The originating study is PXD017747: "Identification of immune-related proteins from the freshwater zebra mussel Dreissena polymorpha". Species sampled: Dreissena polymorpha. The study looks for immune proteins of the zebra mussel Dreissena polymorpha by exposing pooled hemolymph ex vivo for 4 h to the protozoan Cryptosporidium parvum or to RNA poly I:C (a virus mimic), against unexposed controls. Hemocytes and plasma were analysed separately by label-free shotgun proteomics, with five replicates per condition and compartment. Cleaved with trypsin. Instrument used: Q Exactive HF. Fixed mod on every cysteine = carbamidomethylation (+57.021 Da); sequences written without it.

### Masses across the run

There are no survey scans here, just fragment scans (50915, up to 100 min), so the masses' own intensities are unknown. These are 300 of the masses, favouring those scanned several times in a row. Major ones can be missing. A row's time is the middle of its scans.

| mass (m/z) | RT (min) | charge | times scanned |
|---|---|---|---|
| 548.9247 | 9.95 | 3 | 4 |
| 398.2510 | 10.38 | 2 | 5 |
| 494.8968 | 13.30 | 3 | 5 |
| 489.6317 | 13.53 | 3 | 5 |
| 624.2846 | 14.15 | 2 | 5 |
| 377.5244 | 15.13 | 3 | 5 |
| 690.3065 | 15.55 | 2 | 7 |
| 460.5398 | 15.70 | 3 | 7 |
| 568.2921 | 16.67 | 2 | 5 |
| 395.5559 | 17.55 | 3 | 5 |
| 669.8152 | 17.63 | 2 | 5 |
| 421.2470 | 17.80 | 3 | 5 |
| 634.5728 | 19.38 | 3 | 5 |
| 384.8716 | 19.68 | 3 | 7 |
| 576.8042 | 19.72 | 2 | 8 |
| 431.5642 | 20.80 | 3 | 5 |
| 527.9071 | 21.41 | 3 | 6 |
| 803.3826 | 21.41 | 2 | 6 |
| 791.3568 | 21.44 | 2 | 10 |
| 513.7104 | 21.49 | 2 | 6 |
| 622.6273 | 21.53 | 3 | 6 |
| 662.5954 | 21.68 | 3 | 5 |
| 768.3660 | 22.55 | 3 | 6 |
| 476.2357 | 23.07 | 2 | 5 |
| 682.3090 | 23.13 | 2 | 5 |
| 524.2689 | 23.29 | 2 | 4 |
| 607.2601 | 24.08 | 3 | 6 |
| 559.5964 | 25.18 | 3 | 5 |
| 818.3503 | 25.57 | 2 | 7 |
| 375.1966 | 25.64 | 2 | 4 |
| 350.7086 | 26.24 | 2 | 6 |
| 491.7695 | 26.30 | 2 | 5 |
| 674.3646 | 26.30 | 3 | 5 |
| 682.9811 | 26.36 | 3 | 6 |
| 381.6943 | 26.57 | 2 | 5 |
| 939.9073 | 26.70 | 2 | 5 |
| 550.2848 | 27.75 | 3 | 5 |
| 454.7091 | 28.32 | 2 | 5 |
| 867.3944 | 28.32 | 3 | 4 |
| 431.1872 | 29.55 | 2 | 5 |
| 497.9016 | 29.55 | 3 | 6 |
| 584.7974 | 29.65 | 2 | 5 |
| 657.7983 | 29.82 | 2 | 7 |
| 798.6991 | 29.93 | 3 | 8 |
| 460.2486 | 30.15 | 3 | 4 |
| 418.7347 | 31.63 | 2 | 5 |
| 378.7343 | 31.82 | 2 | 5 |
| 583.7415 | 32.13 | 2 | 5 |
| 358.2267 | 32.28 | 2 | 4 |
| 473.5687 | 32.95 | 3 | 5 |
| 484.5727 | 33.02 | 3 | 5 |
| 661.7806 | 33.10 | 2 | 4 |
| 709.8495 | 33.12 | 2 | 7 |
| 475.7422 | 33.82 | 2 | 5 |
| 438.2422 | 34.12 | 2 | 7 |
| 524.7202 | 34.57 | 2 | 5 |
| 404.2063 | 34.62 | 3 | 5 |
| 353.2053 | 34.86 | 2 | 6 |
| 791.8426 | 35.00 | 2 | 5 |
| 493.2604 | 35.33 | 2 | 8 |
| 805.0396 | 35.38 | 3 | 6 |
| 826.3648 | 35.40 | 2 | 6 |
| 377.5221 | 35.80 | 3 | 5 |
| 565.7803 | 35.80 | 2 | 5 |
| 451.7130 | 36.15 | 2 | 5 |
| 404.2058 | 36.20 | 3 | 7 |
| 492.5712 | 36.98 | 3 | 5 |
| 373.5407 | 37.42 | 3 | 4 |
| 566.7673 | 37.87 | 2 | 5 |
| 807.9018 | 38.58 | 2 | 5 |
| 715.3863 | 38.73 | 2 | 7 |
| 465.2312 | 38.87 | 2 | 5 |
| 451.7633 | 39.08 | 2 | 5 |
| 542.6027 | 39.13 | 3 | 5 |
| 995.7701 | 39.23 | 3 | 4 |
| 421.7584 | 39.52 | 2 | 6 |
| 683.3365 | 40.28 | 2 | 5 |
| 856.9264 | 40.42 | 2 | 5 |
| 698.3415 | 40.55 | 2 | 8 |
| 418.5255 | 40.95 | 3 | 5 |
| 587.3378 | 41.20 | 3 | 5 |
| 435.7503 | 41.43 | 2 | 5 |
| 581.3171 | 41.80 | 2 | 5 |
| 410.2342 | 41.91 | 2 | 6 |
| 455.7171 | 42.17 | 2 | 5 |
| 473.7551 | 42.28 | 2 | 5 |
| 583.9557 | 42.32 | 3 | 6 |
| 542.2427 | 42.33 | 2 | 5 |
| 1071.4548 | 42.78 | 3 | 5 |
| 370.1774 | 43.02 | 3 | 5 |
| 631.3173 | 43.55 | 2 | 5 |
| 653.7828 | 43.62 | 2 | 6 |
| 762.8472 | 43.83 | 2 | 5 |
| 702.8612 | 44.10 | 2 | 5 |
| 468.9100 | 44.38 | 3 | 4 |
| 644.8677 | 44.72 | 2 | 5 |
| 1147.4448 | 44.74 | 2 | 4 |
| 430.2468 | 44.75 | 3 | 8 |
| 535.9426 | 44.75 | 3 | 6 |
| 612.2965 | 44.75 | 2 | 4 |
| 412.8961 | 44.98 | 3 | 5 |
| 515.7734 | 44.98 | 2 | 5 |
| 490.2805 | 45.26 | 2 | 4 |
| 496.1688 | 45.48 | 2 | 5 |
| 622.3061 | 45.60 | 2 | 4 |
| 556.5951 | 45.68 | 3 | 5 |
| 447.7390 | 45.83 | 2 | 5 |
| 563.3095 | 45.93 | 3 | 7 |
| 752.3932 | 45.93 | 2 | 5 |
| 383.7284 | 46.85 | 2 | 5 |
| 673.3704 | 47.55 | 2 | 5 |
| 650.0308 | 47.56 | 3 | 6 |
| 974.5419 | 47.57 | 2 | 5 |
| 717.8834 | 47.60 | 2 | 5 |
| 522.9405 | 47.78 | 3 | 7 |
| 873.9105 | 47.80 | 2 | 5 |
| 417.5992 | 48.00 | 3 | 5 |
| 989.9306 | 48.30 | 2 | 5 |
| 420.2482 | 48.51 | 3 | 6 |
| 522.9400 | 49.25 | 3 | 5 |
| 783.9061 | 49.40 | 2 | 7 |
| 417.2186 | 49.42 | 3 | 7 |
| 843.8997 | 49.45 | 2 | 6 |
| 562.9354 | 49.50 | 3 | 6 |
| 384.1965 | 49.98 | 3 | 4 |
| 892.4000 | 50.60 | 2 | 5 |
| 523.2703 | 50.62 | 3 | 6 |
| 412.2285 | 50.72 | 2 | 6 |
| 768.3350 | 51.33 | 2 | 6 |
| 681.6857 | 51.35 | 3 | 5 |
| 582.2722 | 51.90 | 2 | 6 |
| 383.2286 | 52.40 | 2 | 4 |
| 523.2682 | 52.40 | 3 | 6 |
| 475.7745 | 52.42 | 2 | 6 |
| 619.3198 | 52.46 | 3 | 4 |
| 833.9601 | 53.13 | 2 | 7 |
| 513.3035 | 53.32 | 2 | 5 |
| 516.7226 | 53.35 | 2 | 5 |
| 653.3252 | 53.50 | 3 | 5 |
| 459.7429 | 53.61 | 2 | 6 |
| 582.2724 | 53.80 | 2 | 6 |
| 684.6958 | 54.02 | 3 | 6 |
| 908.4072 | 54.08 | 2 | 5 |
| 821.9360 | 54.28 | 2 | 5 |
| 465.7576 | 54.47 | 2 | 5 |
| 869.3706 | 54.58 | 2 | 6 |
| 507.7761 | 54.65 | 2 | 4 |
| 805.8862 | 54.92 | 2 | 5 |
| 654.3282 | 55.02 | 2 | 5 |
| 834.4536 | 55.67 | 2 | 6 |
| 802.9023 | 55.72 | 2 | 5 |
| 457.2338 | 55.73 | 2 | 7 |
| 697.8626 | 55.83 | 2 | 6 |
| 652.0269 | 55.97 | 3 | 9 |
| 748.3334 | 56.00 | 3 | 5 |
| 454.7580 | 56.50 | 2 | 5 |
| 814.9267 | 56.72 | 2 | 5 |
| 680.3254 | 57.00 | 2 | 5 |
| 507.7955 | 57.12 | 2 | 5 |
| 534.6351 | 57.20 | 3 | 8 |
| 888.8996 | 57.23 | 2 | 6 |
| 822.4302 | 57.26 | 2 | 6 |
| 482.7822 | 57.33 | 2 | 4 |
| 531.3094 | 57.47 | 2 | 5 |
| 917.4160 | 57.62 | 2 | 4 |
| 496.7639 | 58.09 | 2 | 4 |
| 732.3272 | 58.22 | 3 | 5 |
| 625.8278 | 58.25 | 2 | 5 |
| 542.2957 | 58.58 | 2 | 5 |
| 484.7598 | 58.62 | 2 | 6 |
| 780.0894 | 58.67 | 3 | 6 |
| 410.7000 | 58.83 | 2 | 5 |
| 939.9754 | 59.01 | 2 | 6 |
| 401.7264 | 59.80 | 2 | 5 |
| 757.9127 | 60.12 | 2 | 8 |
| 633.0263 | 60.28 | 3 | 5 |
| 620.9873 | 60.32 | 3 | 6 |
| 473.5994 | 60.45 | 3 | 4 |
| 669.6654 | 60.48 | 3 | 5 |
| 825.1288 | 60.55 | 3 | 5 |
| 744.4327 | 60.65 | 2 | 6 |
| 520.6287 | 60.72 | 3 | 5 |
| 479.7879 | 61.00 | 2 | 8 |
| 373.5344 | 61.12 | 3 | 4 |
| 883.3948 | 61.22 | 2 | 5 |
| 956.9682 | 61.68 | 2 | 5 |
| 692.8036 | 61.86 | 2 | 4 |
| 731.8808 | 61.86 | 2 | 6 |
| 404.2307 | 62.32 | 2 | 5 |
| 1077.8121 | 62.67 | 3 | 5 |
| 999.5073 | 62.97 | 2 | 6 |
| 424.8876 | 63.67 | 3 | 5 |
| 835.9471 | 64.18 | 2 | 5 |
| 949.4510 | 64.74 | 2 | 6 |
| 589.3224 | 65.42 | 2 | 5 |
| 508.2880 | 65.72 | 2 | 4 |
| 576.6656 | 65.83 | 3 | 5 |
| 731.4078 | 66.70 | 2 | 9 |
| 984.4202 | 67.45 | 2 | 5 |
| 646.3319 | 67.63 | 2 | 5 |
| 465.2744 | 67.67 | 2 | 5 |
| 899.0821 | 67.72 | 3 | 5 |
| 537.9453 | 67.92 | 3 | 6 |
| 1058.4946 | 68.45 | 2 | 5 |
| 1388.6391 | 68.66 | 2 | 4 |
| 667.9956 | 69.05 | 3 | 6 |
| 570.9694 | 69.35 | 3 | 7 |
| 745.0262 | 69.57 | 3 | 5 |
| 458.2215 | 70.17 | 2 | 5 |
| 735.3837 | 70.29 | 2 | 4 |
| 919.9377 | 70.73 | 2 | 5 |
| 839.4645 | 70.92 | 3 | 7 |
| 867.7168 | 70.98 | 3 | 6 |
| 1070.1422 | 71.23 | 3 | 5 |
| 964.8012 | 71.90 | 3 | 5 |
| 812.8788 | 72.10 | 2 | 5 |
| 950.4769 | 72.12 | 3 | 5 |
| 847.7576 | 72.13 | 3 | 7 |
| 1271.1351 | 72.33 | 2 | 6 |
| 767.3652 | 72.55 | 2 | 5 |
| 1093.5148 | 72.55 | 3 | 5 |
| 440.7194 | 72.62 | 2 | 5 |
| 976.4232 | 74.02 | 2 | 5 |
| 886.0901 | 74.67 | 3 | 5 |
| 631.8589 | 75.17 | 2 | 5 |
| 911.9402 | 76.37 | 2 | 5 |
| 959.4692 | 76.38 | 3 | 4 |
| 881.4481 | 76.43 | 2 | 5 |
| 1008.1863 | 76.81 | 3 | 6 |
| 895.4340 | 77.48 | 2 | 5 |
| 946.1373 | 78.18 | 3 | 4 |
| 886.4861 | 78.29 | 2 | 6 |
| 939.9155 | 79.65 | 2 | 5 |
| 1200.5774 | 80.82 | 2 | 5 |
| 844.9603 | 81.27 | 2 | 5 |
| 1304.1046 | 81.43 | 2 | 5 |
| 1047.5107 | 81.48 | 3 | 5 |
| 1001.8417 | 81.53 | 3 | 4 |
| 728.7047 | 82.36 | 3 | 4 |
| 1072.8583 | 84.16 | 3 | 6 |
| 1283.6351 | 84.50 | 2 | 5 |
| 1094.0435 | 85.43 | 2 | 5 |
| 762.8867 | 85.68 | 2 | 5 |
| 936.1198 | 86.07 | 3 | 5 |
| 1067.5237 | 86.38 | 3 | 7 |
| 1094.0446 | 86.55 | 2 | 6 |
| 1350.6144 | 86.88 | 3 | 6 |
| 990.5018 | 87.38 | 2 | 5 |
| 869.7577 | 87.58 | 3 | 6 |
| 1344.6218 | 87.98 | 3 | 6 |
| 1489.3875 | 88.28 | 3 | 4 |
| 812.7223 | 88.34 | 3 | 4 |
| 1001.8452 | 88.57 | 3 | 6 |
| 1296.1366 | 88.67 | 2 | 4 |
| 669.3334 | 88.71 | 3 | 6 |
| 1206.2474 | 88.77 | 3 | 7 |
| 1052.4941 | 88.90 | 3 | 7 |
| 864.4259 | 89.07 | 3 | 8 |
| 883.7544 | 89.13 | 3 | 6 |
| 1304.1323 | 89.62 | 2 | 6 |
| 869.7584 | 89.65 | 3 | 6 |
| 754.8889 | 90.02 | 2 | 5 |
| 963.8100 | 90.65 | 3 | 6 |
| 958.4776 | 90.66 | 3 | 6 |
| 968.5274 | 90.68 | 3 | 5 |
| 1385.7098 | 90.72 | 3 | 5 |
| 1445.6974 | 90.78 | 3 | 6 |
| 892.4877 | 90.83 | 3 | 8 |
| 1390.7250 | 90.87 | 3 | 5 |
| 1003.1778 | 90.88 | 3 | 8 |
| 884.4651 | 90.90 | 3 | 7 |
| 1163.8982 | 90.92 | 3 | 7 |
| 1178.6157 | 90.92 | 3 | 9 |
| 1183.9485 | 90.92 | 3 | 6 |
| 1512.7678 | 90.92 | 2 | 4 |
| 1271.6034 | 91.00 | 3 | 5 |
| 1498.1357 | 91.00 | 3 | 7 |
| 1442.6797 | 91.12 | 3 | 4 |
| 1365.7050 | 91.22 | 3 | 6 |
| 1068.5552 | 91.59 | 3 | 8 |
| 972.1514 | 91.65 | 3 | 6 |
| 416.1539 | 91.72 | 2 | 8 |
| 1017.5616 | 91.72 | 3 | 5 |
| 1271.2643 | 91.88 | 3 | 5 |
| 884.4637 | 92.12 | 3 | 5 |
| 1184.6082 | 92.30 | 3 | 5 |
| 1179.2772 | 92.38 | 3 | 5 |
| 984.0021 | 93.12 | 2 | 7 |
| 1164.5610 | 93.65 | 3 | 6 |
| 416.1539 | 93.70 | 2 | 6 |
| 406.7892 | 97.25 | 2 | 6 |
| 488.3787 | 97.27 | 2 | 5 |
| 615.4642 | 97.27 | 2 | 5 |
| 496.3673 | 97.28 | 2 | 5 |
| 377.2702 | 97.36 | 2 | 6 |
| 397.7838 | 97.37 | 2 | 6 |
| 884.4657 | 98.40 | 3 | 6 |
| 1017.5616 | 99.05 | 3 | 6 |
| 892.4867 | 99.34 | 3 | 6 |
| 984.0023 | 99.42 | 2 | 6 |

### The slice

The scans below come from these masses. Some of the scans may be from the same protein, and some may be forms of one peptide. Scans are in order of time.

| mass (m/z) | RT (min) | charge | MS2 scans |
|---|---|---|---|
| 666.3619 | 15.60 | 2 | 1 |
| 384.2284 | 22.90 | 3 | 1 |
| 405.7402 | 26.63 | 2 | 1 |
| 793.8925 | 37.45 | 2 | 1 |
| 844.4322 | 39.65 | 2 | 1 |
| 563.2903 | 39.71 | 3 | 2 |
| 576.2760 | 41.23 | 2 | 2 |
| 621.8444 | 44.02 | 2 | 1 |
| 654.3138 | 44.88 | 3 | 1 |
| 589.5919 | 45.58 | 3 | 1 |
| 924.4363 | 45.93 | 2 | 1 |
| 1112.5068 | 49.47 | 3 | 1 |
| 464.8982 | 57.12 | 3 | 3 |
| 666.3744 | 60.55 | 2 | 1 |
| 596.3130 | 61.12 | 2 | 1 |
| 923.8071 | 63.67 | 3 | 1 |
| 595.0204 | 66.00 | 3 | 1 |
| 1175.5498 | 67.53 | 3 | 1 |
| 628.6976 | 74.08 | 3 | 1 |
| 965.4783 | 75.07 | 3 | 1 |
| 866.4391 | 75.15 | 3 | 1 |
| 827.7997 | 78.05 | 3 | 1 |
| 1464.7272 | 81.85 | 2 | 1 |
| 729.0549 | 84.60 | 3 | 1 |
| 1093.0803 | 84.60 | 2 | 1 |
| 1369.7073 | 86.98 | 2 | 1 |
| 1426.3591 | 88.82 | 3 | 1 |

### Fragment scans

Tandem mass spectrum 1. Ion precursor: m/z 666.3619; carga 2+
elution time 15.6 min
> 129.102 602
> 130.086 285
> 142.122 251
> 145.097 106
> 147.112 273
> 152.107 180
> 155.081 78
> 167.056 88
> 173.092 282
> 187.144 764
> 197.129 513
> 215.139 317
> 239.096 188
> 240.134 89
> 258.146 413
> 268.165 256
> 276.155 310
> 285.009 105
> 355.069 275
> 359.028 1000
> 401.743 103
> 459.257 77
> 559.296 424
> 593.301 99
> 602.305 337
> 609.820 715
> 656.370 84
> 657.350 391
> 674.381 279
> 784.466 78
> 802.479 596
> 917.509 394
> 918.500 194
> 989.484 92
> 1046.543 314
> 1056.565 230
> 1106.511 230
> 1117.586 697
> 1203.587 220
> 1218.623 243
Likeliest peptide: LTAEDKRIEEK (prob. 0.99)
From: C1q domain-containing protein (DPMN_099130, A0A9D4LEB7)
Interpreted peaks:
- y1-H2O, 129.102
- y1-NH3, 130.086
- internal-TA-CO, 145.097
- y1, 147.112
- internal-TA-H2O, 155.081
- internal-TA, 173.092
- a2, 187.144
- b2-H2O, 197.129
- b2, 215.139
- y2-H2O, 258.146
- b3-H2O, 268.165
- y2, 276.155
- y6^2, 401.743
- y7^2, 459.257
- y9^2, 559.296
- b10^2, 593.301
- y10^2, 609.820
- y5-H2O, 656.370
- precursor-H2O^2, 657.350
- y5, 674.381
- y6-H2O, 784.466
- y6, 802.479
- y7, 917.509
- y8, 1046.543
- b9, 1056.565
- y9, 1117.586
- y10, 1218.623

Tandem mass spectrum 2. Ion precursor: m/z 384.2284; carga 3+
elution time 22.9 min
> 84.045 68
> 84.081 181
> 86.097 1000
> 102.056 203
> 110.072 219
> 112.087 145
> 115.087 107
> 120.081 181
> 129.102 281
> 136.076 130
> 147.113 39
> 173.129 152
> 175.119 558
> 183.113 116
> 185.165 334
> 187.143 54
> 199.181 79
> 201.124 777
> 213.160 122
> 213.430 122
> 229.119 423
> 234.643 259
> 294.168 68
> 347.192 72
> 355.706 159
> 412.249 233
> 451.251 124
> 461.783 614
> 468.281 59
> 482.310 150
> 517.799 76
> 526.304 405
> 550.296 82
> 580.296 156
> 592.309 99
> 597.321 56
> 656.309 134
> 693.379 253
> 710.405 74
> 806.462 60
Likeliest peptide: VEVILEHRR (prob. 0.99)
From: VWFD domain-containing protein (DPMN_083580, A0A9D3YA56)
Interpreted peaks:
- immonium E-H2O, 84.045
- immonium L/I, 86.097
- immonium E, 102.056
- immonium H, 110.072
- immonium R-NH3, 112.087
- y1, 175.119
- internal-VI-CO, 185.165
- a2, 201.124
- internal-VI, 213.160
- b2, 229.119
- y3^2, 234.643
- internal-HR, 294.168
- y5-NH3^2, 347.192
- y5^2, 355.706
- y6^2, 412.249
- y3-NH3, 451.251
- y7^2, 461.783
- y3, 468.281
- y8^2, 526.304
- y4-NH3, 580.296
- y4, 597.321
- y5-NH3, 693.379
- y5, 710.405
- y6-NH3, 806.462

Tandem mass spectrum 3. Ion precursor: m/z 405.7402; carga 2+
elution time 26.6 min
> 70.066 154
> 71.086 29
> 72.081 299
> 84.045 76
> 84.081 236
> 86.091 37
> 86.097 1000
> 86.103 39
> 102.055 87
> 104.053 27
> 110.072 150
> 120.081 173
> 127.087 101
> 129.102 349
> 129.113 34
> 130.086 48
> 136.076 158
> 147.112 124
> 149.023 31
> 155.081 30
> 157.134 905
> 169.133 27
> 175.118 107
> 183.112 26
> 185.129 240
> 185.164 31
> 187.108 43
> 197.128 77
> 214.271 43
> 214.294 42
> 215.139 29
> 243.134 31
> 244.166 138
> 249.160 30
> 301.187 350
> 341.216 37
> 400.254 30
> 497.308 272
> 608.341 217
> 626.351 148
Likeliest peptide: AIEPVGPK (prob. 0.99)
From: Neurotransmitter-gated ion-channel ligand-binding domain-containing protein (DPMN_084152, A0A9D3YCL8)
Interpreted peaks:
- immonium P, 70.066
- immonium V, 72.081
- immonium E-H2O, 84.045
- immonium K-NH3, 84.081
- immonium L/I, 86.097
- immonium E, 102.055
- internal-GP-CO, 127.087
- y1-H2O, 129.102
- y1-NH3, 130.086
- y1, 147.112
- internal-GP, 155.081
- a2, 157.134
- internal-PV-CO, 169.133
- b2, 185.129
- internal-PV, 197.128
- internal-IE-CO, 215.139
- internal-IE, 243.134
- y2, 244.166
- y5^2, 249.160
- y3, 301.187
- y4, 400.254
- y5, 497.308
- y6-H2O, 608.341
- y6, 626.351

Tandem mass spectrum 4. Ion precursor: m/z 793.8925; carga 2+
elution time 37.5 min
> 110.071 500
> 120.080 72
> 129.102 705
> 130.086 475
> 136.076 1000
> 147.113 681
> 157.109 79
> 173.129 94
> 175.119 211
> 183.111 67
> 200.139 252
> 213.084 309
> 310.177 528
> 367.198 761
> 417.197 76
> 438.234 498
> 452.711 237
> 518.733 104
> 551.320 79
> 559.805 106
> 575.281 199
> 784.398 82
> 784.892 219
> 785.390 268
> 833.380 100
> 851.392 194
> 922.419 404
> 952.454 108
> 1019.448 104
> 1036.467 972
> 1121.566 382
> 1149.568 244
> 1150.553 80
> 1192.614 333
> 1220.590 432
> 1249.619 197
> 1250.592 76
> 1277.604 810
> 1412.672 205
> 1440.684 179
Likeliest peptide: RFEESTTANLAGYK (prob. 0.99)
From: Uncharacterized protein (DPMN_184286, A0A9D4DIW3)
Interpreted peaks:
- immonium F, 120.080
- y1-H2O, 129.102
- y1-NH3, 130.086
- immonium Y, 136.076
- y1, 147.113
- y2, 310.177
- y3, 367.198
- b7-H2O^2, 417.197
- y4, 438.234
- b8-H2O^2, 452.711
- b9^2, 518.733
- y5, 551.320
- b10^2, 575.281
- precursor-H2O^2, 784.892
- precursor-NH3^2, 785.390
- b7-H2O, 833.380
- b7, 851.392
- b8, 922.419
- b9-NH3, 1019.448
- b9, 1036.467
- a10, 1121.566
- b10, 1149.568
- b11, 1220.590
- a12, 1249.619
- b12, 1277.604
- y13-H2O, 1412.672
- b13, 1440.684

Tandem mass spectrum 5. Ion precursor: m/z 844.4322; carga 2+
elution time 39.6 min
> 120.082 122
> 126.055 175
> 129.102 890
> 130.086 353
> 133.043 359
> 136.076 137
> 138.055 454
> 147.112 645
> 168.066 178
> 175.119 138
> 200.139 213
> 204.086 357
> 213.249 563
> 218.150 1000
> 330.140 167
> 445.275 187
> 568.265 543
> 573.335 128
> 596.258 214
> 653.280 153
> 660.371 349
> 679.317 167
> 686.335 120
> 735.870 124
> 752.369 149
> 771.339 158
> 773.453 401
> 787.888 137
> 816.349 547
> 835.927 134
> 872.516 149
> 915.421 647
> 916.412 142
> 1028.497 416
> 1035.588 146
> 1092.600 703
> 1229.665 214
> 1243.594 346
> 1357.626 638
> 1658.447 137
Likeliest peptide: IACNHGYVLSGANIAK (prob. 0.99)
From: Uncharacterized protein (DPMN_184286, A0A9D4DIW3)
Interpreted peaks:
- y1-H2O, 129.102
- y1-NH3, 130.086
- immonium C(cam), 133.043
- immonium Y, 136.076
- y1, 147.112
- y2-H2O, 200.139
- y2, 218.150
- internal-SGAN, 330.140
- y4, 445.275
- a5, 568.265
- y6, 573.335
- b5, 596.258
- b6, 653.280
- y7, 660.371
- b13^2, 679.317
- b14^2, 735.870
- y14^2, 752.369
- y8, 773.453
- y15^2, 787.888
- b7, 816.349
- precursor-NH3^2, 835.927
- y9, 872.516
- b8, 915.421
- b9, 1028.497
- y10, 1035.588
- y11, 1092.600
- y12, 1229.665
- b12, 1243.594
- b13, 1357.626

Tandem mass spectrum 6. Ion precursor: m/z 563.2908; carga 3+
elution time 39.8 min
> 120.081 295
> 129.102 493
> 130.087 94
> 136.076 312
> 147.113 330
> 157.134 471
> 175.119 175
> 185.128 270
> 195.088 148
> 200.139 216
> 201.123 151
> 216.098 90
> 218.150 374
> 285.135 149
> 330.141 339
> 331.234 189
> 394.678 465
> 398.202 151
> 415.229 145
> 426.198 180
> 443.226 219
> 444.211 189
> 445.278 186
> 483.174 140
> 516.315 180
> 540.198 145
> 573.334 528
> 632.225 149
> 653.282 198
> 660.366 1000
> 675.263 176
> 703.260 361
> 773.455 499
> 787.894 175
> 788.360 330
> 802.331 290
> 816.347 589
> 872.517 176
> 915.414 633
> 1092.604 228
Same neutral mass as scan 5, at another charge and at about the same time. Recurring here: that scan's y2, y4, y6, y7, y8, y9, y11 and y15^2.
Likeliest peptide: IACNHGYVLSGANIAK (prob. 0.99)
From: Uncharacterized protein (DPMN_184286, A0A9D4DIW3)
Interpreted peaks:
- y1-H2O, 129.102
- y1-NH3, 130.087
- immonium Y, 136.076
- y1, 147.113
- a2, 157.134
- b2, 185.128
- internal-HG, 195.088
- y2-H2O, 200.139
- y2-NH3, 201.123
- internal-SGA, 216.098
- y2, 218.150
- internal-SGAN, 330.141
- y3, 331.234
- y4, 445.278
- internal-ACNH, 483.174
- y5, 516.315
- y6, 573.334
- b6, 653.282
- y7, 660.366
- y8, 773.455
- y15^2, 787.894
- b7, 816.347
- y9, 872.517
- b8, 915.414
- y11, 1092.604

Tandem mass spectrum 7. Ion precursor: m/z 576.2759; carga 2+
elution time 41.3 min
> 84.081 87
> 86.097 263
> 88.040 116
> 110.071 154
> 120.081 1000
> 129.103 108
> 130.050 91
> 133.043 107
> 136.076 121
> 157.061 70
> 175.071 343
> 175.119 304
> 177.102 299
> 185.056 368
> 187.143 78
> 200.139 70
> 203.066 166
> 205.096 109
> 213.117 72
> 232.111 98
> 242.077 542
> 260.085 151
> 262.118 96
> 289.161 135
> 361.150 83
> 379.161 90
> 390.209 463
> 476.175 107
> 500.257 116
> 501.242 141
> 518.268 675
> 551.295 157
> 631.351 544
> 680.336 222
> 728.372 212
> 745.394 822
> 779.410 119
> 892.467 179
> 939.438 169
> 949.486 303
Likeliest peptide: DSGFNLQTNR (prob. 0.99)
From: VWFD domain-containing protein (DPMN_105036, A0A9D4H8U5)
Interpreted peaks:
- immonium L/I, 86.097
- a1, 88.040
- immonium F, 120.081
- a2, 175.071
- y1, 175.119
- internal-GF-CO, 177.102
- b2-H2O, 185.056
- b2, 203.066
- internal-GF, 205.096
- b3-H2O, 242.077
- b3, 260.085
- internal-FN, 262.118
- y2, 289.161
- y3, 390.209
- y4-H2O, 500.257
- y4-NH3, 501.242
- y4, 518.268
- y5, 631.351
- y6-NH3, 728.372
- y6, 745.394
- y7, 892.467
- y8, 949.486

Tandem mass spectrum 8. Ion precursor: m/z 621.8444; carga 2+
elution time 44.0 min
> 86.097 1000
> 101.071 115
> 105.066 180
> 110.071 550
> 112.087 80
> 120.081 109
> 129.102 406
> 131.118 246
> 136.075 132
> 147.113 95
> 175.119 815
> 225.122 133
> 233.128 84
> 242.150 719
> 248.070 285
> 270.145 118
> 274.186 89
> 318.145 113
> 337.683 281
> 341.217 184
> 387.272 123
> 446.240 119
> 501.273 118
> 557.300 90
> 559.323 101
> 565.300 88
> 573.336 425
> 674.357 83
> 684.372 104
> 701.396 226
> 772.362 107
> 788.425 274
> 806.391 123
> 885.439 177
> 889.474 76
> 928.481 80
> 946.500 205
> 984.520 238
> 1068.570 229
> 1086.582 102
Likeliest peptide: LQVLDEVRDR (prob. 0.99)
From: VWFD domain-containing protein (DPMN_083580, A0A9D3YA56)
Interpreted peaks:
- immonium L/I, 86.097
- immonium Q, 101.071
- immonium R-NH3, 112.087
- y1, 175.119
- b2-NH3, 225.122
- b2, 242.150
- y5^2, 337.683
- b3, 341.217
- y8^2, 501.273
- y9^2, 565.300
- y5, 674.357
- y6-NH3, 772.362
- y7-NH3, 885.439
- b9, 1068.570

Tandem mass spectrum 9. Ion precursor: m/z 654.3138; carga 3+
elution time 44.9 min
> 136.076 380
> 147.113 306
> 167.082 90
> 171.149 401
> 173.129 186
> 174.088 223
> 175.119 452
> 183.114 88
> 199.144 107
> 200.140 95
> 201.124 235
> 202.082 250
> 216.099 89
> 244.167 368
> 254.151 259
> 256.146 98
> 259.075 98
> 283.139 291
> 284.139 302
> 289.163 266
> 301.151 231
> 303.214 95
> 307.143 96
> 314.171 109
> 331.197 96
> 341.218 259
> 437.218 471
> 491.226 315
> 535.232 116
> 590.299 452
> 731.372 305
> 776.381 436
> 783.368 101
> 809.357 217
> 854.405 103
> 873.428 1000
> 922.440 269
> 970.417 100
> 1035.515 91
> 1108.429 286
Likeliest peptide: NSVAGDKGDGSVPWVCSPK selected as M+1 (prob. 0.99)
From: Uncharacterized protein (DPMN_017991, A0A9D4NHY1)
Interpreted peaks:
- y1, 147.113
- a2, 174.088
- b2, 202.082
- y2, 244.167
- internal-PW-CO, 256.146
- b3-H2O, 283.139
- internal-PW, 284.139
- b3, 301.151
- y3-NH3, 314.171
- y3, 331.197
- y7^2, 437.218
- y4, 491.226
- y5, 590.299
- y6, 776.381
- y7, 873.428
- b11-H2O, 970.417

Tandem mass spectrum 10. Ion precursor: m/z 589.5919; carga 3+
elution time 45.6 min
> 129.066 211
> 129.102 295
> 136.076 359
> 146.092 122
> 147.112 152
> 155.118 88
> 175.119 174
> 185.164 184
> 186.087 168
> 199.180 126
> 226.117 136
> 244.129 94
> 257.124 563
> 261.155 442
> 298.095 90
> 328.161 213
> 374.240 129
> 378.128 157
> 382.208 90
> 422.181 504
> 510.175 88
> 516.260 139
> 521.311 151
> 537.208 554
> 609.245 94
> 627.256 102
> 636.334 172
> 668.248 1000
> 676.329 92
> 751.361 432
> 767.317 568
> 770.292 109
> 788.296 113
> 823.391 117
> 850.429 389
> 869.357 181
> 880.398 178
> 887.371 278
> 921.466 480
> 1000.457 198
Likeliest peptide: YPHCETVLVMDCSR (prob. 0.99)
From: VWFD domain-containing protein (DPMN_083580, A0A9D3YA56)
Interpreted peaks:
- immonium Y, 136.076
- y1, 175.119
- internal-HC, 298.095
- y3, 422.181
- y4, 537.208
- y5, 668.248
- y6, 767.317
- b6-H2O, 770.292
- b6, 788.296
- b7-H2O, 869.357
- y7, 880.398
- b7, 887.371
- b8, 1000.457

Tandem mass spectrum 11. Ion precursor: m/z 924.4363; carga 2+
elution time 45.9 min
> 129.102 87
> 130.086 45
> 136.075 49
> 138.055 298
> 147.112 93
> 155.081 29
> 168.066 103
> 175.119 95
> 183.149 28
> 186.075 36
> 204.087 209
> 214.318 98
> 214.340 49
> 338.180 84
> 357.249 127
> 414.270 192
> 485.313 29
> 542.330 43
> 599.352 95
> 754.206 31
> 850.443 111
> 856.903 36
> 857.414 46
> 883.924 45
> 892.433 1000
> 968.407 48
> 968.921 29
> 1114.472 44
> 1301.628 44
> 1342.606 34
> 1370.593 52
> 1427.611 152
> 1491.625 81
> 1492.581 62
Likeliest peptide: none found

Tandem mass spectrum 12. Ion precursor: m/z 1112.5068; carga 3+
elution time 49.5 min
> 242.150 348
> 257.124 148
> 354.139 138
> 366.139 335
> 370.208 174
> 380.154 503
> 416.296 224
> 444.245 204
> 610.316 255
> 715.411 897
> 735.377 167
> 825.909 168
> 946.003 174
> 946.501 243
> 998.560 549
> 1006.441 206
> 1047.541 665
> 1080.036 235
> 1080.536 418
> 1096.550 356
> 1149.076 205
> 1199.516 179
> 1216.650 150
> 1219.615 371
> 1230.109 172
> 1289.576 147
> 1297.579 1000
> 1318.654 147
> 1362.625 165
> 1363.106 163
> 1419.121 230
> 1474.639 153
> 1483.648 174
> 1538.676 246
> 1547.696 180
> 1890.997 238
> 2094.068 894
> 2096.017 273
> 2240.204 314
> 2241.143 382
Likeliest peptide: LQQQNEPVCQVCNCELDSTGSPVTVCRR selected as M+1 (prob. 0.70); alternatively LQQQ[Deamidated]NEPVCQVCNCELDSTGSPVTVCRR (prob. 0.15)
The extra dalton could be deamidation or an isotope peak.
From: VWFD domain-containing protein (DPMN_105036, A0A9D4H8U5)
Interpreted peaks under the best match:
- b2, 242.150
- b3, 370.208
- y7^2, 444.245
- y11^2, 610.316
- y20^2, 1199.516
- y11, 1219.615
- y22^2, 1297.579
- y24^2, 1419.121
- y25-NH3^2, 1474.639
- y26-NH3^2, 1538.676

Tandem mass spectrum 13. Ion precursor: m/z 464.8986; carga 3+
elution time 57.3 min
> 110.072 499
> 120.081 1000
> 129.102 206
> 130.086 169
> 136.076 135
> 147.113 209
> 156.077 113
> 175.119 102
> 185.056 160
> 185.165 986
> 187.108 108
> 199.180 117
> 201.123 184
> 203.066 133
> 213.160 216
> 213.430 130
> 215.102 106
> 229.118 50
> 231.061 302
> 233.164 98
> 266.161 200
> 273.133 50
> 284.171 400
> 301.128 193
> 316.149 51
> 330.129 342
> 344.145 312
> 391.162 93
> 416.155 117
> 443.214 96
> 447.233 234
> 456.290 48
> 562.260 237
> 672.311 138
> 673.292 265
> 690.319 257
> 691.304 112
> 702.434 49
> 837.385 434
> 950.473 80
Likeliest peptide: LVDDLFQN[Deamidated]YHK (prob. 0.99)
From: Neurotransmitter-gated ion-channel ligand-binding domain-containing protein (DPMN_084152, A0A9D3YCL8)
Interpreted peaks:
- immonium H, 110.072
- immonium F, 120.081
- y1-H2O, 129.102
- y1-NH3, 130.086
- immonium Y, 136.076
- y1, 147.113
- a2, 185.165
- internal-VD-CO, 187.108
- internal-DL-CO, 201.123
- internal-DD-CO, 203.066
- b2, 213.160
- internal-VD, 215.102
- internal-DL, 229.118
- internal-DD, 231.061
- y2-H2O, 266.161
- internal-YH-CO, 273.133
- y2, 284.171
- internal-YH, 301.128
- internal-VDD, 330.129
- internal-DDL, 344.145
- internal-FQN[Deamidated], 391.162
- internal-N[Deamidated]YH, 416.155
- b4, 443.214
- y3, 447.233
- y4, 562.260
- y5-NH3, 673.292
- y5, 690.319
- y6, 837.385
- y7, 950.473

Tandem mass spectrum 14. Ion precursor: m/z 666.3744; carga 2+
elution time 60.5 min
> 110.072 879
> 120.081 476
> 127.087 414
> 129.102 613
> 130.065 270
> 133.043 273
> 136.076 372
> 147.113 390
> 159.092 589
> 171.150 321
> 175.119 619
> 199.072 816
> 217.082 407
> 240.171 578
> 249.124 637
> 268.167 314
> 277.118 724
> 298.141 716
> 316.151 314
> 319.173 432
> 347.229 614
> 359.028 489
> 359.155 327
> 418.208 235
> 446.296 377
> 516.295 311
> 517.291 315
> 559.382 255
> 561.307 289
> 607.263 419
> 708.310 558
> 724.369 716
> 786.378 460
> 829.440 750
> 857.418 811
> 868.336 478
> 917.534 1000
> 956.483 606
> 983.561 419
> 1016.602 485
Likeliest peptide: ESVVSDGVIVSIK (prob. 0.99)
From: VWFD domain-containing protein (DPMN_083580, A0A9D3YA56)
Interpreted peaks:
- y1-H2O, 129.102
- y1, 147.113
- b2-H2O, 199.072
- b2, 217.082
- b3-H2O, 298.141
- b3, 316.151
- y3, 347.229
- internal-VSDG, 359.155
- y4, 446.296
- y5, 559.382
- y9, 917.534
- y10, 1016.602

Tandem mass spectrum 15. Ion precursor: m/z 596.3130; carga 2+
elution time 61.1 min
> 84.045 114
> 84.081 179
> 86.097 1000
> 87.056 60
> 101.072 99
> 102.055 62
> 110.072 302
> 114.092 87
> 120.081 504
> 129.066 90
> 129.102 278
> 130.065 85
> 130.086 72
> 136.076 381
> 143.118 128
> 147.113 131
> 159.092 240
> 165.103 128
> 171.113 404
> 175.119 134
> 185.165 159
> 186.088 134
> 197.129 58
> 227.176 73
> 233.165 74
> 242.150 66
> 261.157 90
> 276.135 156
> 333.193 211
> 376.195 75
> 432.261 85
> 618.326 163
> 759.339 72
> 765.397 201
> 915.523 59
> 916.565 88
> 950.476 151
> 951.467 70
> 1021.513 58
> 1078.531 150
Likeliest peptide: LGAGQFGEVWK (prob. 0.99)
From: Tyrosine-protein kinase (DPMN_083913, A0A9D3Y9P6)
Interpreted peaks:
- immonium E-H2O, 84.045
- immonium K-NH3, 84.081
- immonium L/I, 86.097
- immonium Q, 101.072
- immonium E, 102.055
- immonium F, 120.081
- internal-GA, 129.066
- y1-H2O, 129.102
- y1-NH3, 130.086
- a2, 143.118
- y1, 147.113
- immonium W, 159.092
- b2, 171.113
- internal-GQ, 186.088
- b3, 242.150
- internal-QF, 276.135
- y2, 333.193
- y3, 432.261
- y5, 618.326
- y6, 765.397
- y8, 950.476
- y9, 1021.513
- y10, 1078.531

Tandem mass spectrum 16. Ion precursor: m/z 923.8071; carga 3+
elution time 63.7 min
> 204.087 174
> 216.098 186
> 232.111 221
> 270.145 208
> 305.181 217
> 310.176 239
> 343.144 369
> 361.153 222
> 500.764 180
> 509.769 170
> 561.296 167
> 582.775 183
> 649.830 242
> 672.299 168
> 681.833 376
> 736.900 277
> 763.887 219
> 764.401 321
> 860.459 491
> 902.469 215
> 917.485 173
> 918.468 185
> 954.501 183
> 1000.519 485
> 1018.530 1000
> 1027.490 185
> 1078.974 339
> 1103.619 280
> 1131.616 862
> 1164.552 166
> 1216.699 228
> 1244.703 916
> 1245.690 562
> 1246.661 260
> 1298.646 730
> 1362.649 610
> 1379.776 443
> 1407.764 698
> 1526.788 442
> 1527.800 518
Likeliest peptide: RLQLFSDGTILYPTHNQIM[Oxidation]NTYK (prob. 0.90)
From: Neurotransmitter-gated ion-channel ligand-binding domain-containing protein (DPMN_084152, A0A9D3YCL8)
Interpreted peaks:
- internal-NT, 216.098
- y2, 310.176
- b9-H2O^2, 500.764
- b9^2, 509.769
- y9^2, 582.775
- y11-CH4SO^2, 649.830
- y5, 672.299
- y11^2, 681.833
- b7, 860.459
- precursor-CH4SO^3, 902.469
- b8, 917.485
- b9-H2O, 1000.519
- b9, 1018.530
- y8, 1027.490
- a10, 1103.619
- b10, 1131.616
- y9, 1164.552
- a11, 1216.699
- b11, 1244.703
- y22-NH3^2, 1298.646
- y11, 1362.649
- a12, 1379.776
- b12, 1407.764
Probable co-eluting peptide: VTCVQSQYFQPLAYQHGDQVLSAK, charge 3, m/z 923.12; its peaks: y3 305.181, b3 361.153, y9 954.501, y14 1526.788

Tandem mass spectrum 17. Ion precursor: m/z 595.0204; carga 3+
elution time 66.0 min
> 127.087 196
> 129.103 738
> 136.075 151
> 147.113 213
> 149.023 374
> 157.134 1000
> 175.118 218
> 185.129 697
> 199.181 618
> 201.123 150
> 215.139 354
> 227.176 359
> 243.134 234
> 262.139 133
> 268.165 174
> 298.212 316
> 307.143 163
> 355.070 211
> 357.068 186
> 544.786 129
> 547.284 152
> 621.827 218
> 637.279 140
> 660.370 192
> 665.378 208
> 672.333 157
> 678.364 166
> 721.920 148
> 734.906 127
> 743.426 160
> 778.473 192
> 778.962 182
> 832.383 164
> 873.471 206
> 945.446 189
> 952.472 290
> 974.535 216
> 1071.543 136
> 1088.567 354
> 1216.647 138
Likeliest peptide: unknown

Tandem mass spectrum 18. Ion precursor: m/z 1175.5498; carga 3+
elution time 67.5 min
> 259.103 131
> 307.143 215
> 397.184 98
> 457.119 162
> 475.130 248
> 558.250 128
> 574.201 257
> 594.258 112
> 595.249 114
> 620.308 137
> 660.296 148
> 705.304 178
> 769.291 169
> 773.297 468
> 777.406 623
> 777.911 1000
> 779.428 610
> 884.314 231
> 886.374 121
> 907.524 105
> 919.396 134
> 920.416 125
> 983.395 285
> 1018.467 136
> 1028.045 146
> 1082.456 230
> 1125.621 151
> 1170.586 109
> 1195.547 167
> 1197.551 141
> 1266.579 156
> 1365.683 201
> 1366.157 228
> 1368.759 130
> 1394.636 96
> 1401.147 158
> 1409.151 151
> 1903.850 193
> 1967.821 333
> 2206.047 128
Likeliest peptide: unidentified

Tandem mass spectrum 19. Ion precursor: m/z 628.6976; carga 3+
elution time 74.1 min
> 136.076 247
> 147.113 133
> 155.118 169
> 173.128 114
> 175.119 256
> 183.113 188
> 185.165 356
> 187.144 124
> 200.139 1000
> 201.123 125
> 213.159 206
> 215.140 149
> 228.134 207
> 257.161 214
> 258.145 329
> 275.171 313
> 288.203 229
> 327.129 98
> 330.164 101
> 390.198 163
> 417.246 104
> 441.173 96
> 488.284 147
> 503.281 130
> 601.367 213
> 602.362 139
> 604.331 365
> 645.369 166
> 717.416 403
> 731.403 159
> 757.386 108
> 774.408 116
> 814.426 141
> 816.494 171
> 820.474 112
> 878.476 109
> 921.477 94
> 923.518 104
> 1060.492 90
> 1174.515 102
Likeliest peptide: NIQDKLKDIVITLDQK (prob. 0.99)
From: VWFD domain-containing protein (DPMN_105036, A0A9D4H8U5)
Interpreted peaks:
- y1, 147.113
- internal-IV-CO, 185.165
- internal-IT-CO, 187.144
- a2, 200.139
- internal-IV, 213.159
- internal-IT, 215.140
- b2, 228.134
- y2-H2O, 257.161
- y2-NH3, 258.145
- y2, 275.171
- internal-TLD, 330.164
- y3, 390.198
- y4, 503.281
- y5, 604.331
- y6, 717.416
- y14-NH3^2, 820.474

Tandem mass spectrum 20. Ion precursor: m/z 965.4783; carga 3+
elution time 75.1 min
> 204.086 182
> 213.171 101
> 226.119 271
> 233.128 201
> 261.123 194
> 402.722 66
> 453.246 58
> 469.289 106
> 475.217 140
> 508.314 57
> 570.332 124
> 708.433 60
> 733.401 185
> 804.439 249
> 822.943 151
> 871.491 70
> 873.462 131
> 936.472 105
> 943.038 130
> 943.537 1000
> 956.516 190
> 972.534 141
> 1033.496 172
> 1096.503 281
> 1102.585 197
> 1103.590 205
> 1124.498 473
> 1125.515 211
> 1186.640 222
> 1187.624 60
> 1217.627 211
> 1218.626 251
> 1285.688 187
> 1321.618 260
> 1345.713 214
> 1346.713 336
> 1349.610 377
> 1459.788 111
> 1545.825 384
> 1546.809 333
Likeliest peptide: RNVVTYACCPQPYVDVTYTVTFIK (prob. 0.99)
From: Neurotransmitter-gated ion-channel ligand-binding domain-containing protein (DPMN_084152, A0A9D3YCL8)
Interpreted peaks:
- b7^2, 402.722
- b4, 469.289
- internal-PYVD, 475.217
- y4, 508.314
- b5, 570.332
- y6, 708.433
- b6, 733.401
- b7, 804.439
- y7, 871.491
- y8, 972.534
- a9, 1096.503
- b9, 1124.498
- y10, 1186.640
- y11, 1285.688
- a11, 1321.618
- b11, 1349.610
- y13, 1545.825

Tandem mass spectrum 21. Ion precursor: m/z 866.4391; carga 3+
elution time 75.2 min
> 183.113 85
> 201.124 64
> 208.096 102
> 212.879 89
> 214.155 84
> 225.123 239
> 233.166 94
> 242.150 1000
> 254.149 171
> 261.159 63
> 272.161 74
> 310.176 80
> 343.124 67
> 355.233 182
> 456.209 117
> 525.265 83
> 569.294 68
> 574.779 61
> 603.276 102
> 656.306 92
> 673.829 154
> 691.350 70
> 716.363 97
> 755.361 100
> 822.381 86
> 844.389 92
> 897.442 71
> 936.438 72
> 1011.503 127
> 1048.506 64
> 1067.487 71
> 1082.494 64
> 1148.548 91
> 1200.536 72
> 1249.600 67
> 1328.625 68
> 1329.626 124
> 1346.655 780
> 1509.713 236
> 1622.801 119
Likeliest peptide: LQLFSDGTILYPTHNQIMNTYK (prob. 0.99)
From: Neurotransmitter-gated ion-channel ligand-binding domain-containing protein (DPMN_084152, A0A9D3YCL8)
Interpreted peaks:
- a2, 214.155
- b2-NH3, 225.123
- internal-LF-CO, 233.166
- b2, 242.150
- internal-GTI-H2O, 254.149
- internal-LF, 261.159
- internal-GTI, 272.161
- y2, 310.176
- b3, 355.233
- y4, 525.265
- y9^2, 574.779
- y5, 656.306
- y11^2, 673.829
- internal-PTHNQI, 691.350
- y12^2, 755.361
- y7, 897.442
- y18^2, 1048.506
- y9, 1148.548
- y10, 1249.600
- y11-NH3, 1329.626
- y11, 1346.655
- y12, 1509.713
- y13, 1622.801

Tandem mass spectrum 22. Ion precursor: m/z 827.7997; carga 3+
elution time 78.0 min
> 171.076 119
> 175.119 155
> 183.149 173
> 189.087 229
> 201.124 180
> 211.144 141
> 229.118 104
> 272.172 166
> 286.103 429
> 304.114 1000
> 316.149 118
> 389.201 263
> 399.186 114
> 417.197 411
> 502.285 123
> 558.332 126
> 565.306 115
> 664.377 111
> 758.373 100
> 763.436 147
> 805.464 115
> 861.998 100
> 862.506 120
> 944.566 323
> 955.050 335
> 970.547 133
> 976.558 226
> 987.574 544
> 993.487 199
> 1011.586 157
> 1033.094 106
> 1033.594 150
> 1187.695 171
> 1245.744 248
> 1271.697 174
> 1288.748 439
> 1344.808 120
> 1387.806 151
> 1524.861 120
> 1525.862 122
Likeliest peptide: TSDLLSVLQHVTSLPYRPGVK[Carbamyl]K (prob. 0.40)
From: VWFD domain-containing protein (DPMN_105036, A0A9D4H8U5), if the peptide is right
Interpreted peaks:
- b2-H2O, 171.076
- internal-LP-CO, 183.149
- b2, 189.087
- internal-LS, 201.124
- internal-LP, 211.144
- internal-DL, 229.118
- b3-H2O, 286.103
- b3, 304.114
- internal-SDL, 316.149
- a4, 389.201
- b4-H2O, 399.186
- b4, 417.197
- y8-NH3, 970.547
- y17^2, 976.558
- y8, 987.574
- y18^2, 1033.094
- y18^2 iso1, 1033.594
- y10, 1187.695
- y11, 1288.748
- y12, 1387.806
- y13, 1524.861
- y13 iso1, 1525.862

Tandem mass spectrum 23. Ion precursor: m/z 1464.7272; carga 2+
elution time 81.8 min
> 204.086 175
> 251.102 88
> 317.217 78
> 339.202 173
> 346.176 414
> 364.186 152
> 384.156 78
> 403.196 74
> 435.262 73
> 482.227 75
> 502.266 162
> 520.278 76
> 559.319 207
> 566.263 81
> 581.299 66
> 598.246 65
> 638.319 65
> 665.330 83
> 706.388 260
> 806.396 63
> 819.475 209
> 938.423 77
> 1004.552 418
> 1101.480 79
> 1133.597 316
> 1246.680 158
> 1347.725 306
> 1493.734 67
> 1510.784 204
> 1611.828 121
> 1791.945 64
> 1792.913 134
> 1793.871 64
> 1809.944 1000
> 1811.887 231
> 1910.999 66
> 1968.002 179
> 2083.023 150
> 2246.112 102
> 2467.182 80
Likeliest peptide: YSLVGYYDGTPTTYTIEGQLFNQAVK (prob. 0.90)
From: VWFD domain-containing protein (DPMN_105036, A0A9D4H8U5)
Interpreted peaks:
- b2, 251.102
- y3, 317.217
- b3-H2O, 346.176
- b3, 364.186
- internal-GYY, 384.156
- b5-H2O, 502.266
- b5, 520.278
- y5, 559.319
- b6-H2O, 665.330
- y6, 706.388
- y7, 819.475
- y9, 1004.552
- b10-H2O, 1101.480
- y10, 1133.597
- y11, 1246.680
- y12, 1347.725
- y13, 1510.784
- y14, 1611.828
- y16-H2O, 1791.945
- y16-NH3, 1792.913
- y16, 1809.944
- y17, 1910.999
- y18, 1968.002
- y19, 2083.023
- y20, 2246.112

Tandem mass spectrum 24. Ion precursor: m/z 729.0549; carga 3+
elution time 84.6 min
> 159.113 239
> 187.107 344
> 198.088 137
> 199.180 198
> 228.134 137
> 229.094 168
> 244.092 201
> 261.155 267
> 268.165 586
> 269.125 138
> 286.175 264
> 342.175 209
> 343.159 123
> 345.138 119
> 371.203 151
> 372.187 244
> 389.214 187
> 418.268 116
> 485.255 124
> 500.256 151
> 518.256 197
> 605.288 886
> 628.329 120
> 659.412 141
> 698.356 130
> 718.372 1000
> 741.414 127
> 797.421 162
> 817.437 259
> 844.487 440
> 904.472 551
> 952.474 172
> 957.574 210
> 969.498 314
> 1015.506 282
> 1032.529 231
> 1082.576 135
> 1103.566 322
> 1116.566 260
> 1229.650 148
Likeliest peptide: VSVVDQINNLAQSVISEQNK (prob. 0.99)
From: Uncharacterized protein (DPMN_184286, A0A9D4DIW3)
Interpreted peaks:
- a2, 159.113
- b2, 187.107
- internal-IN, 228.134
- internal-NN, 229.094
- internal-DQ, 244.092
- y2, 261.155
- b3-H2O, 268.165
- b3, 286.175
- internal-INN, 342.175
- internal-VDQ, 343.159
- internal-SEQ, 345.138
- y3-H2O, 371.203
- y3-NH3, 372.187
- y3, 389.214
- y4, 518.256
- y5, 605.288
- b6, 628.329
- y6, 718.372
- b7, 741.414
- y7, 817.437
- y8, 904.472
- b9-NH3, 952.474
- b9, 969.498
- y9-NH3, 1015.506
- y9, 1032.529
- b10, 1082.576
- y10, 1103.566
Probable co-eluting peptide: KLPNATGDFTALINALQTAVK, charge 3, m/z 729.41; its peaks: y4 418.268, y6 659.412, y8 844.487, y9 957.574, b11 1116.566, b12 1229.650

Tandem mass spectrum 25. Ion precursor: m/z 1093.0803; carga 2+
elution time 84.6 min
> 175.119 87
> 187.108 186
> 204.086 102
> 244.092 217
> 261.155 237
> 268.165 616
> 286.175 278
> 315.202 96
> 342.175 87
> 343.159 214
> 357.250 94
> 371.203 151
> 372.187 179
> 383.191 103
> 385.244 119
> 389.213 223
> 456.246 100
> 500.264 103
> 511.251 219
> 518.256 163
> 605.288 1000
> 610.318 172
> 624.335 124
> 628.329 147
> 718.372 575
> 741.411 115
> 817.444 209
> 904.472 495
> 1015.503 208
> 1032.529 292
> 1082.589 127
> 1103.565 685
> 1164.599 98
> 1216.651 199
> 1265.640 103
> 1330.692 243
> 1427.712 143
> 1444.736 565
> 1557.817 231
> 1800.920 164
The same neutral mass as scan 24, in a different charge state and at about the same time. The peaks in common include scan 24's y3, y4, y5, y6, y7, y8, y9 and y10.
Likeliest peptide: VSVVDQINNLAQSVISEQNK (prob. 0.99)
From: Uncharacterized protein (DPMN_184286, A0A9D4DIW3)
Interpreted peaks:
- b2, 187.108
- internal-DQ, 244.092
- y2, 261.155
- b3-H2O, 268.165
- b3, 286.175
- internal-INN, 342.175
- internal-VDQ, 343.159
- a4, 357.250
- y3-H2O, 371.203
- y3-NH3, 372.187
- b4, 385.244
- y3, 389.213
- internal-VDQI, 456.246
- y4, 518.256
- y5, 605.288
- b6-H2O, 610.318
- b6, 628.329
- y6, 718.372
- b7, 741.411
- y7, 817.444
- y8, 904.472
- y9-NH3, 1015.503
- y9, 1032.529
- b10, 1082.589
- y10, 1103.565
- y11, 1216.651
- y12, 1330.692
- y13-NH3, 1427.712
- y13, 1444.736
- y14, 1557.817
- y16, 1800.920

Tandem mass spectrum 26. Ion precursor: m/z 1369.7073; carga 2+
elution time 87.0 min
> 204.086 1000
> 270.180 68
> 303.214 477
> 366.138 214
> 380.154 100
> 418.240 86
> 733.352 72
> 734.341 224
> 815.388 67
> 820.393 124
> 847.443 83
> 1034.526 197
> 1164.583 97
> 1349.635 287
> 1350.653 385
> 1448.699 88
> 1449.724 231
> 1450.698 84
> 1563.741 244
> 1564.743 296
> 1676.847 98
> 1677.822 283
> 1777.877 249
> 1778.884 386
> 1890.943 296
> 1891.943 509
Likeliest peptide: LVGYEDGILTLDVWETLSWEDKR selected as M+1 (prob. 0.90)
From: Neurotransmitter-gated ion-channel ligand-binding domain-containing protein (DPMN_084152, A0A9D3YCL8)
Interpreted peaks:
- b3, 270.180
- y2, 303.214
- y3, 418.240
- y5, 733.352
- b7, 734.341
- y6, 820.393
- y8, 1034.526
- y10, 1349.635
- y11, 1448.699
- y12, 1563.741
- y12 iso1, 1564.743
- y13, 1676.847
- y14, 1777.877
- y14 iso1, 1778.884
- y15, 1890.943
- y15 iso1, 1891.943

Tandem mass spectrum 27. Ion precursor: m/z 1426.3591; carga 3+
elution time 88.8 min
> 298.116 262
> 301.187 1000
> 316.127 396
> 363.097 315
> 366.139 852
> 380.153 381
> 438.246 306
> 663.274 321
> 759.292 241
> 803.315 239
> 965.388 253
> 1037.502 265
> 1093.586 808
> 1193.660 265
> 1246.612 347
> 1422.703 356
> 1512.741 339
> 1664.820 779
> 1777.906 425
Likeliest peptide: EWVSCDLQFSPWTYDGTVINVINQDDVLNSDLLHPGK selected as M+2 (prob. 0.45); alternatively EWVSCDLQFSPWTYDGTVIN[Deamidated]VINQDDVLNSDLLHPGK selected as M+1 (prob. 0.10)
The extra dalton could be deamidation or an isotope peak.
From: Neurotransmitter-gated ion-channel ligand-binding domain-containing protein (DPMN_084152, A0A9D3YCL8), if the peptide is right
Interpreted peaks under the best match:
- b2-H2O, 298.116
- y3, 301.187
- b2, 316.127
- internal-SCD, 363.097
- y4, 438.246
- internal-PWTYD, 663.274
- y10, 1093.586
- y13, 1422.703
- y15, 1664.820
- y16, 1777.906

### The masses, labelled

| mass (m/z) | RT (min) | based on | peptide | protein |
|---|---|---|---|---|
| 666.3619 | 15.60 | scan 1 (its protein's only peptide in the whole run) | LTAEDKRIEEK | C1q domain-containing protein (A0A9D4LEB7) (rests on one peptide) |
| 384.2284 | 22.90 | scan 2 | VEVILEHRR | VWFD domain-containing protein (A0A9D3YA56) |
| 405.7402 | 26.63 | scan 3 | AIEPVGPK | Neurotransmitter-gated ion-channel ligand-binding domain-containing protein (A0A9D3YCL8) |
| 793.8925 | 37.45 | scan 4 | RFEESTTANLAGYK | Uncharacterized protein (A0A9D4DIW3) |
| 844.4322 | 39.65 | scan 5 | IACNHGYVLSGANIAK | Uncharacterized protein (A0A9D4DIW3) |
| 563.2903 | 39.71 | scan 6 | IACNHGYVLSGANIAK | Uncharacterized protein (A0A9D4DIW3) |
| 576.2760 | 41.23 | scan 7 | DSGFNLQTNR | VWFD domain-containing protein (A0A9D4H8U5) |
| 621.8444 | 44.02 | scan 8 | LQVLDEVRDR | VWFD domain-containing protein (A0A9D3YA56) |
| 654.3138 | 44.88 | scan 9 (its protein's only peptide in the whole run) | NSVAGDKGDGSVPWVCSPK selected as M+1 | Uncharacterized protein (A0A9D4NHY1) (rests on one peptide) |
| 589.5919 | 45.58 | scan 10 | YPHCETVLVMDCSR | VWFD domain-containing protein (A0A9D3YA56) |
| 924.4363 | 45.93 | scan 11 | unassigned | - |
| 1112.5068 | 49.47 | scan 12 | LQQQNEPVCQVCNCELDSTGSPVTVCRR selected as M+1 (uncertain) | VWFD domain-containing protein (A0A9D4H8U5) |
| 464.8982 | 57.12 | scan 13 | LVDDLFQN[Deamidated]YHK | Neurotransmitter-gated ion-channel ligand-binding domain-containing protein (A0A9D3YCL8) |
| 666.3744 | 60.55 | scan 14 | ESVVSDGVIVSIK | VWFD domain-containing protein (A0A9D3YA56) |
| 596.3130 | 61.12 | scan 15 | LGAGQFGEVWK | Tyrosine-protein kinase (A0A9D3Y9P6) |
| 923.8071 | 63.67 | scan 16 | RLQLFSDGTILYPTHNQIM[Oxidation]NTYK | Neurotransmitter-gated ion-channel ligand-binding domain-containing protein (A0A9D3YCL8) |
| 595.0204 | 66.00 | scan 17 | unassigned | - |
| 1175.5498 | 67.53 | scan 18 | unassigned | - |
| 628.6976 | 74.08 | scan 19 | NIQDKLKDIVITLDQK | VWFD domain-containing protein (A0A9D4H8U5) |
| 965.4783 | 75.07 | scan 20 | RNVVTYACCPQPYVDVTYTVTFIK | Neurotransmitter-gated ion-channel ligand-binding domain-containing protein (A0A9D3YCL8) |
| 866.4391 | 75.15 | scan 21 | LQLFSDGTILYPTHNQIMNTYK | Neurotransmitter-gated ion-channel ligand-binding domain-containing protein (A0A9D3YCL8) |
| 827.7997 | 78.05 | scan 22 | TSDLLSVLQHVTSLPYRPGVK[Carbamyl]K (only a guess) | VWFD domain-containing protein (A0A9D4H8U5), if the peptide is right |
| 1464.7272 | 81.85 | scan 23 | YSLVGYYDGTPTTYTIEGQLFNQAVK | VWFD domain-containing protein (A0A9D4H8U5) |
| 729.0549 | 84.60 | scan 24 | VSVVDQINNLAQSVISEQNK | Uncharacterized protein (A0A9D4DIW3) |
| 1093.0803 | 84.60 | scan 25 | VSVVDQINNLAQSVISEQNK | Uncharacterized protein (A0A9D4DIW3) |
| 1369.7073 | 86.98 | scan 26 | LVGYEDGILTLDVWETLSWEDKR selected as M+1 | Neurotransmitter-gated ion-channel ligand-binding domain-containing protein (A0A9D3YCL8) |
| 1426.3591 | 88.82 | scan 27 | EWVSCDLQFSPWTYDGTVINVINQDDVLNSDLLHPGK selected as M+2 (only a guess) | Neurotransmitter-gated ion-channel ligand-binding domain-containing protein (A0A9D3YCL8), if the peptide is right |

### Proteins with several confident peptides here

- Scans 2, 8, 10 and 14: 4 peptides of VWFD domain-containing protein (DPMN_083580, A0A9D3YA56). These scans cover residues 25-38, 113-134 and 266-275 of its 292 residues.
- Scans 3, 13, 16, 20, 21 and 26: 6 peptides of Neurotransmitter-gated ion-channel ligand-binding domain-containing protein (DPMN_084152, A0A9D3YCL8). These scans cover residues 26-44, 59-81, 126-148 and 202-225 of its 230 residues. Scan 27 may belong here too.
- Scans 4, 5, 6, 24 and 25: 3 peptides of Uncharacterized protein (DPMN_184286, A0A9D4DIW3). These scans cover residues 182-201, 256-269 and 341-356 of its 615 residues.
- Scans 7, 12, 19 and 23: 4 peptides of VWFD domain-containing protein (DPMN_105036, A0A9D4H8U5). These scans cover residues 1643-1658, 1669-1694, 1769-1778 and 1849-1876 of its 1910 residues. Scan 22 may belong here too.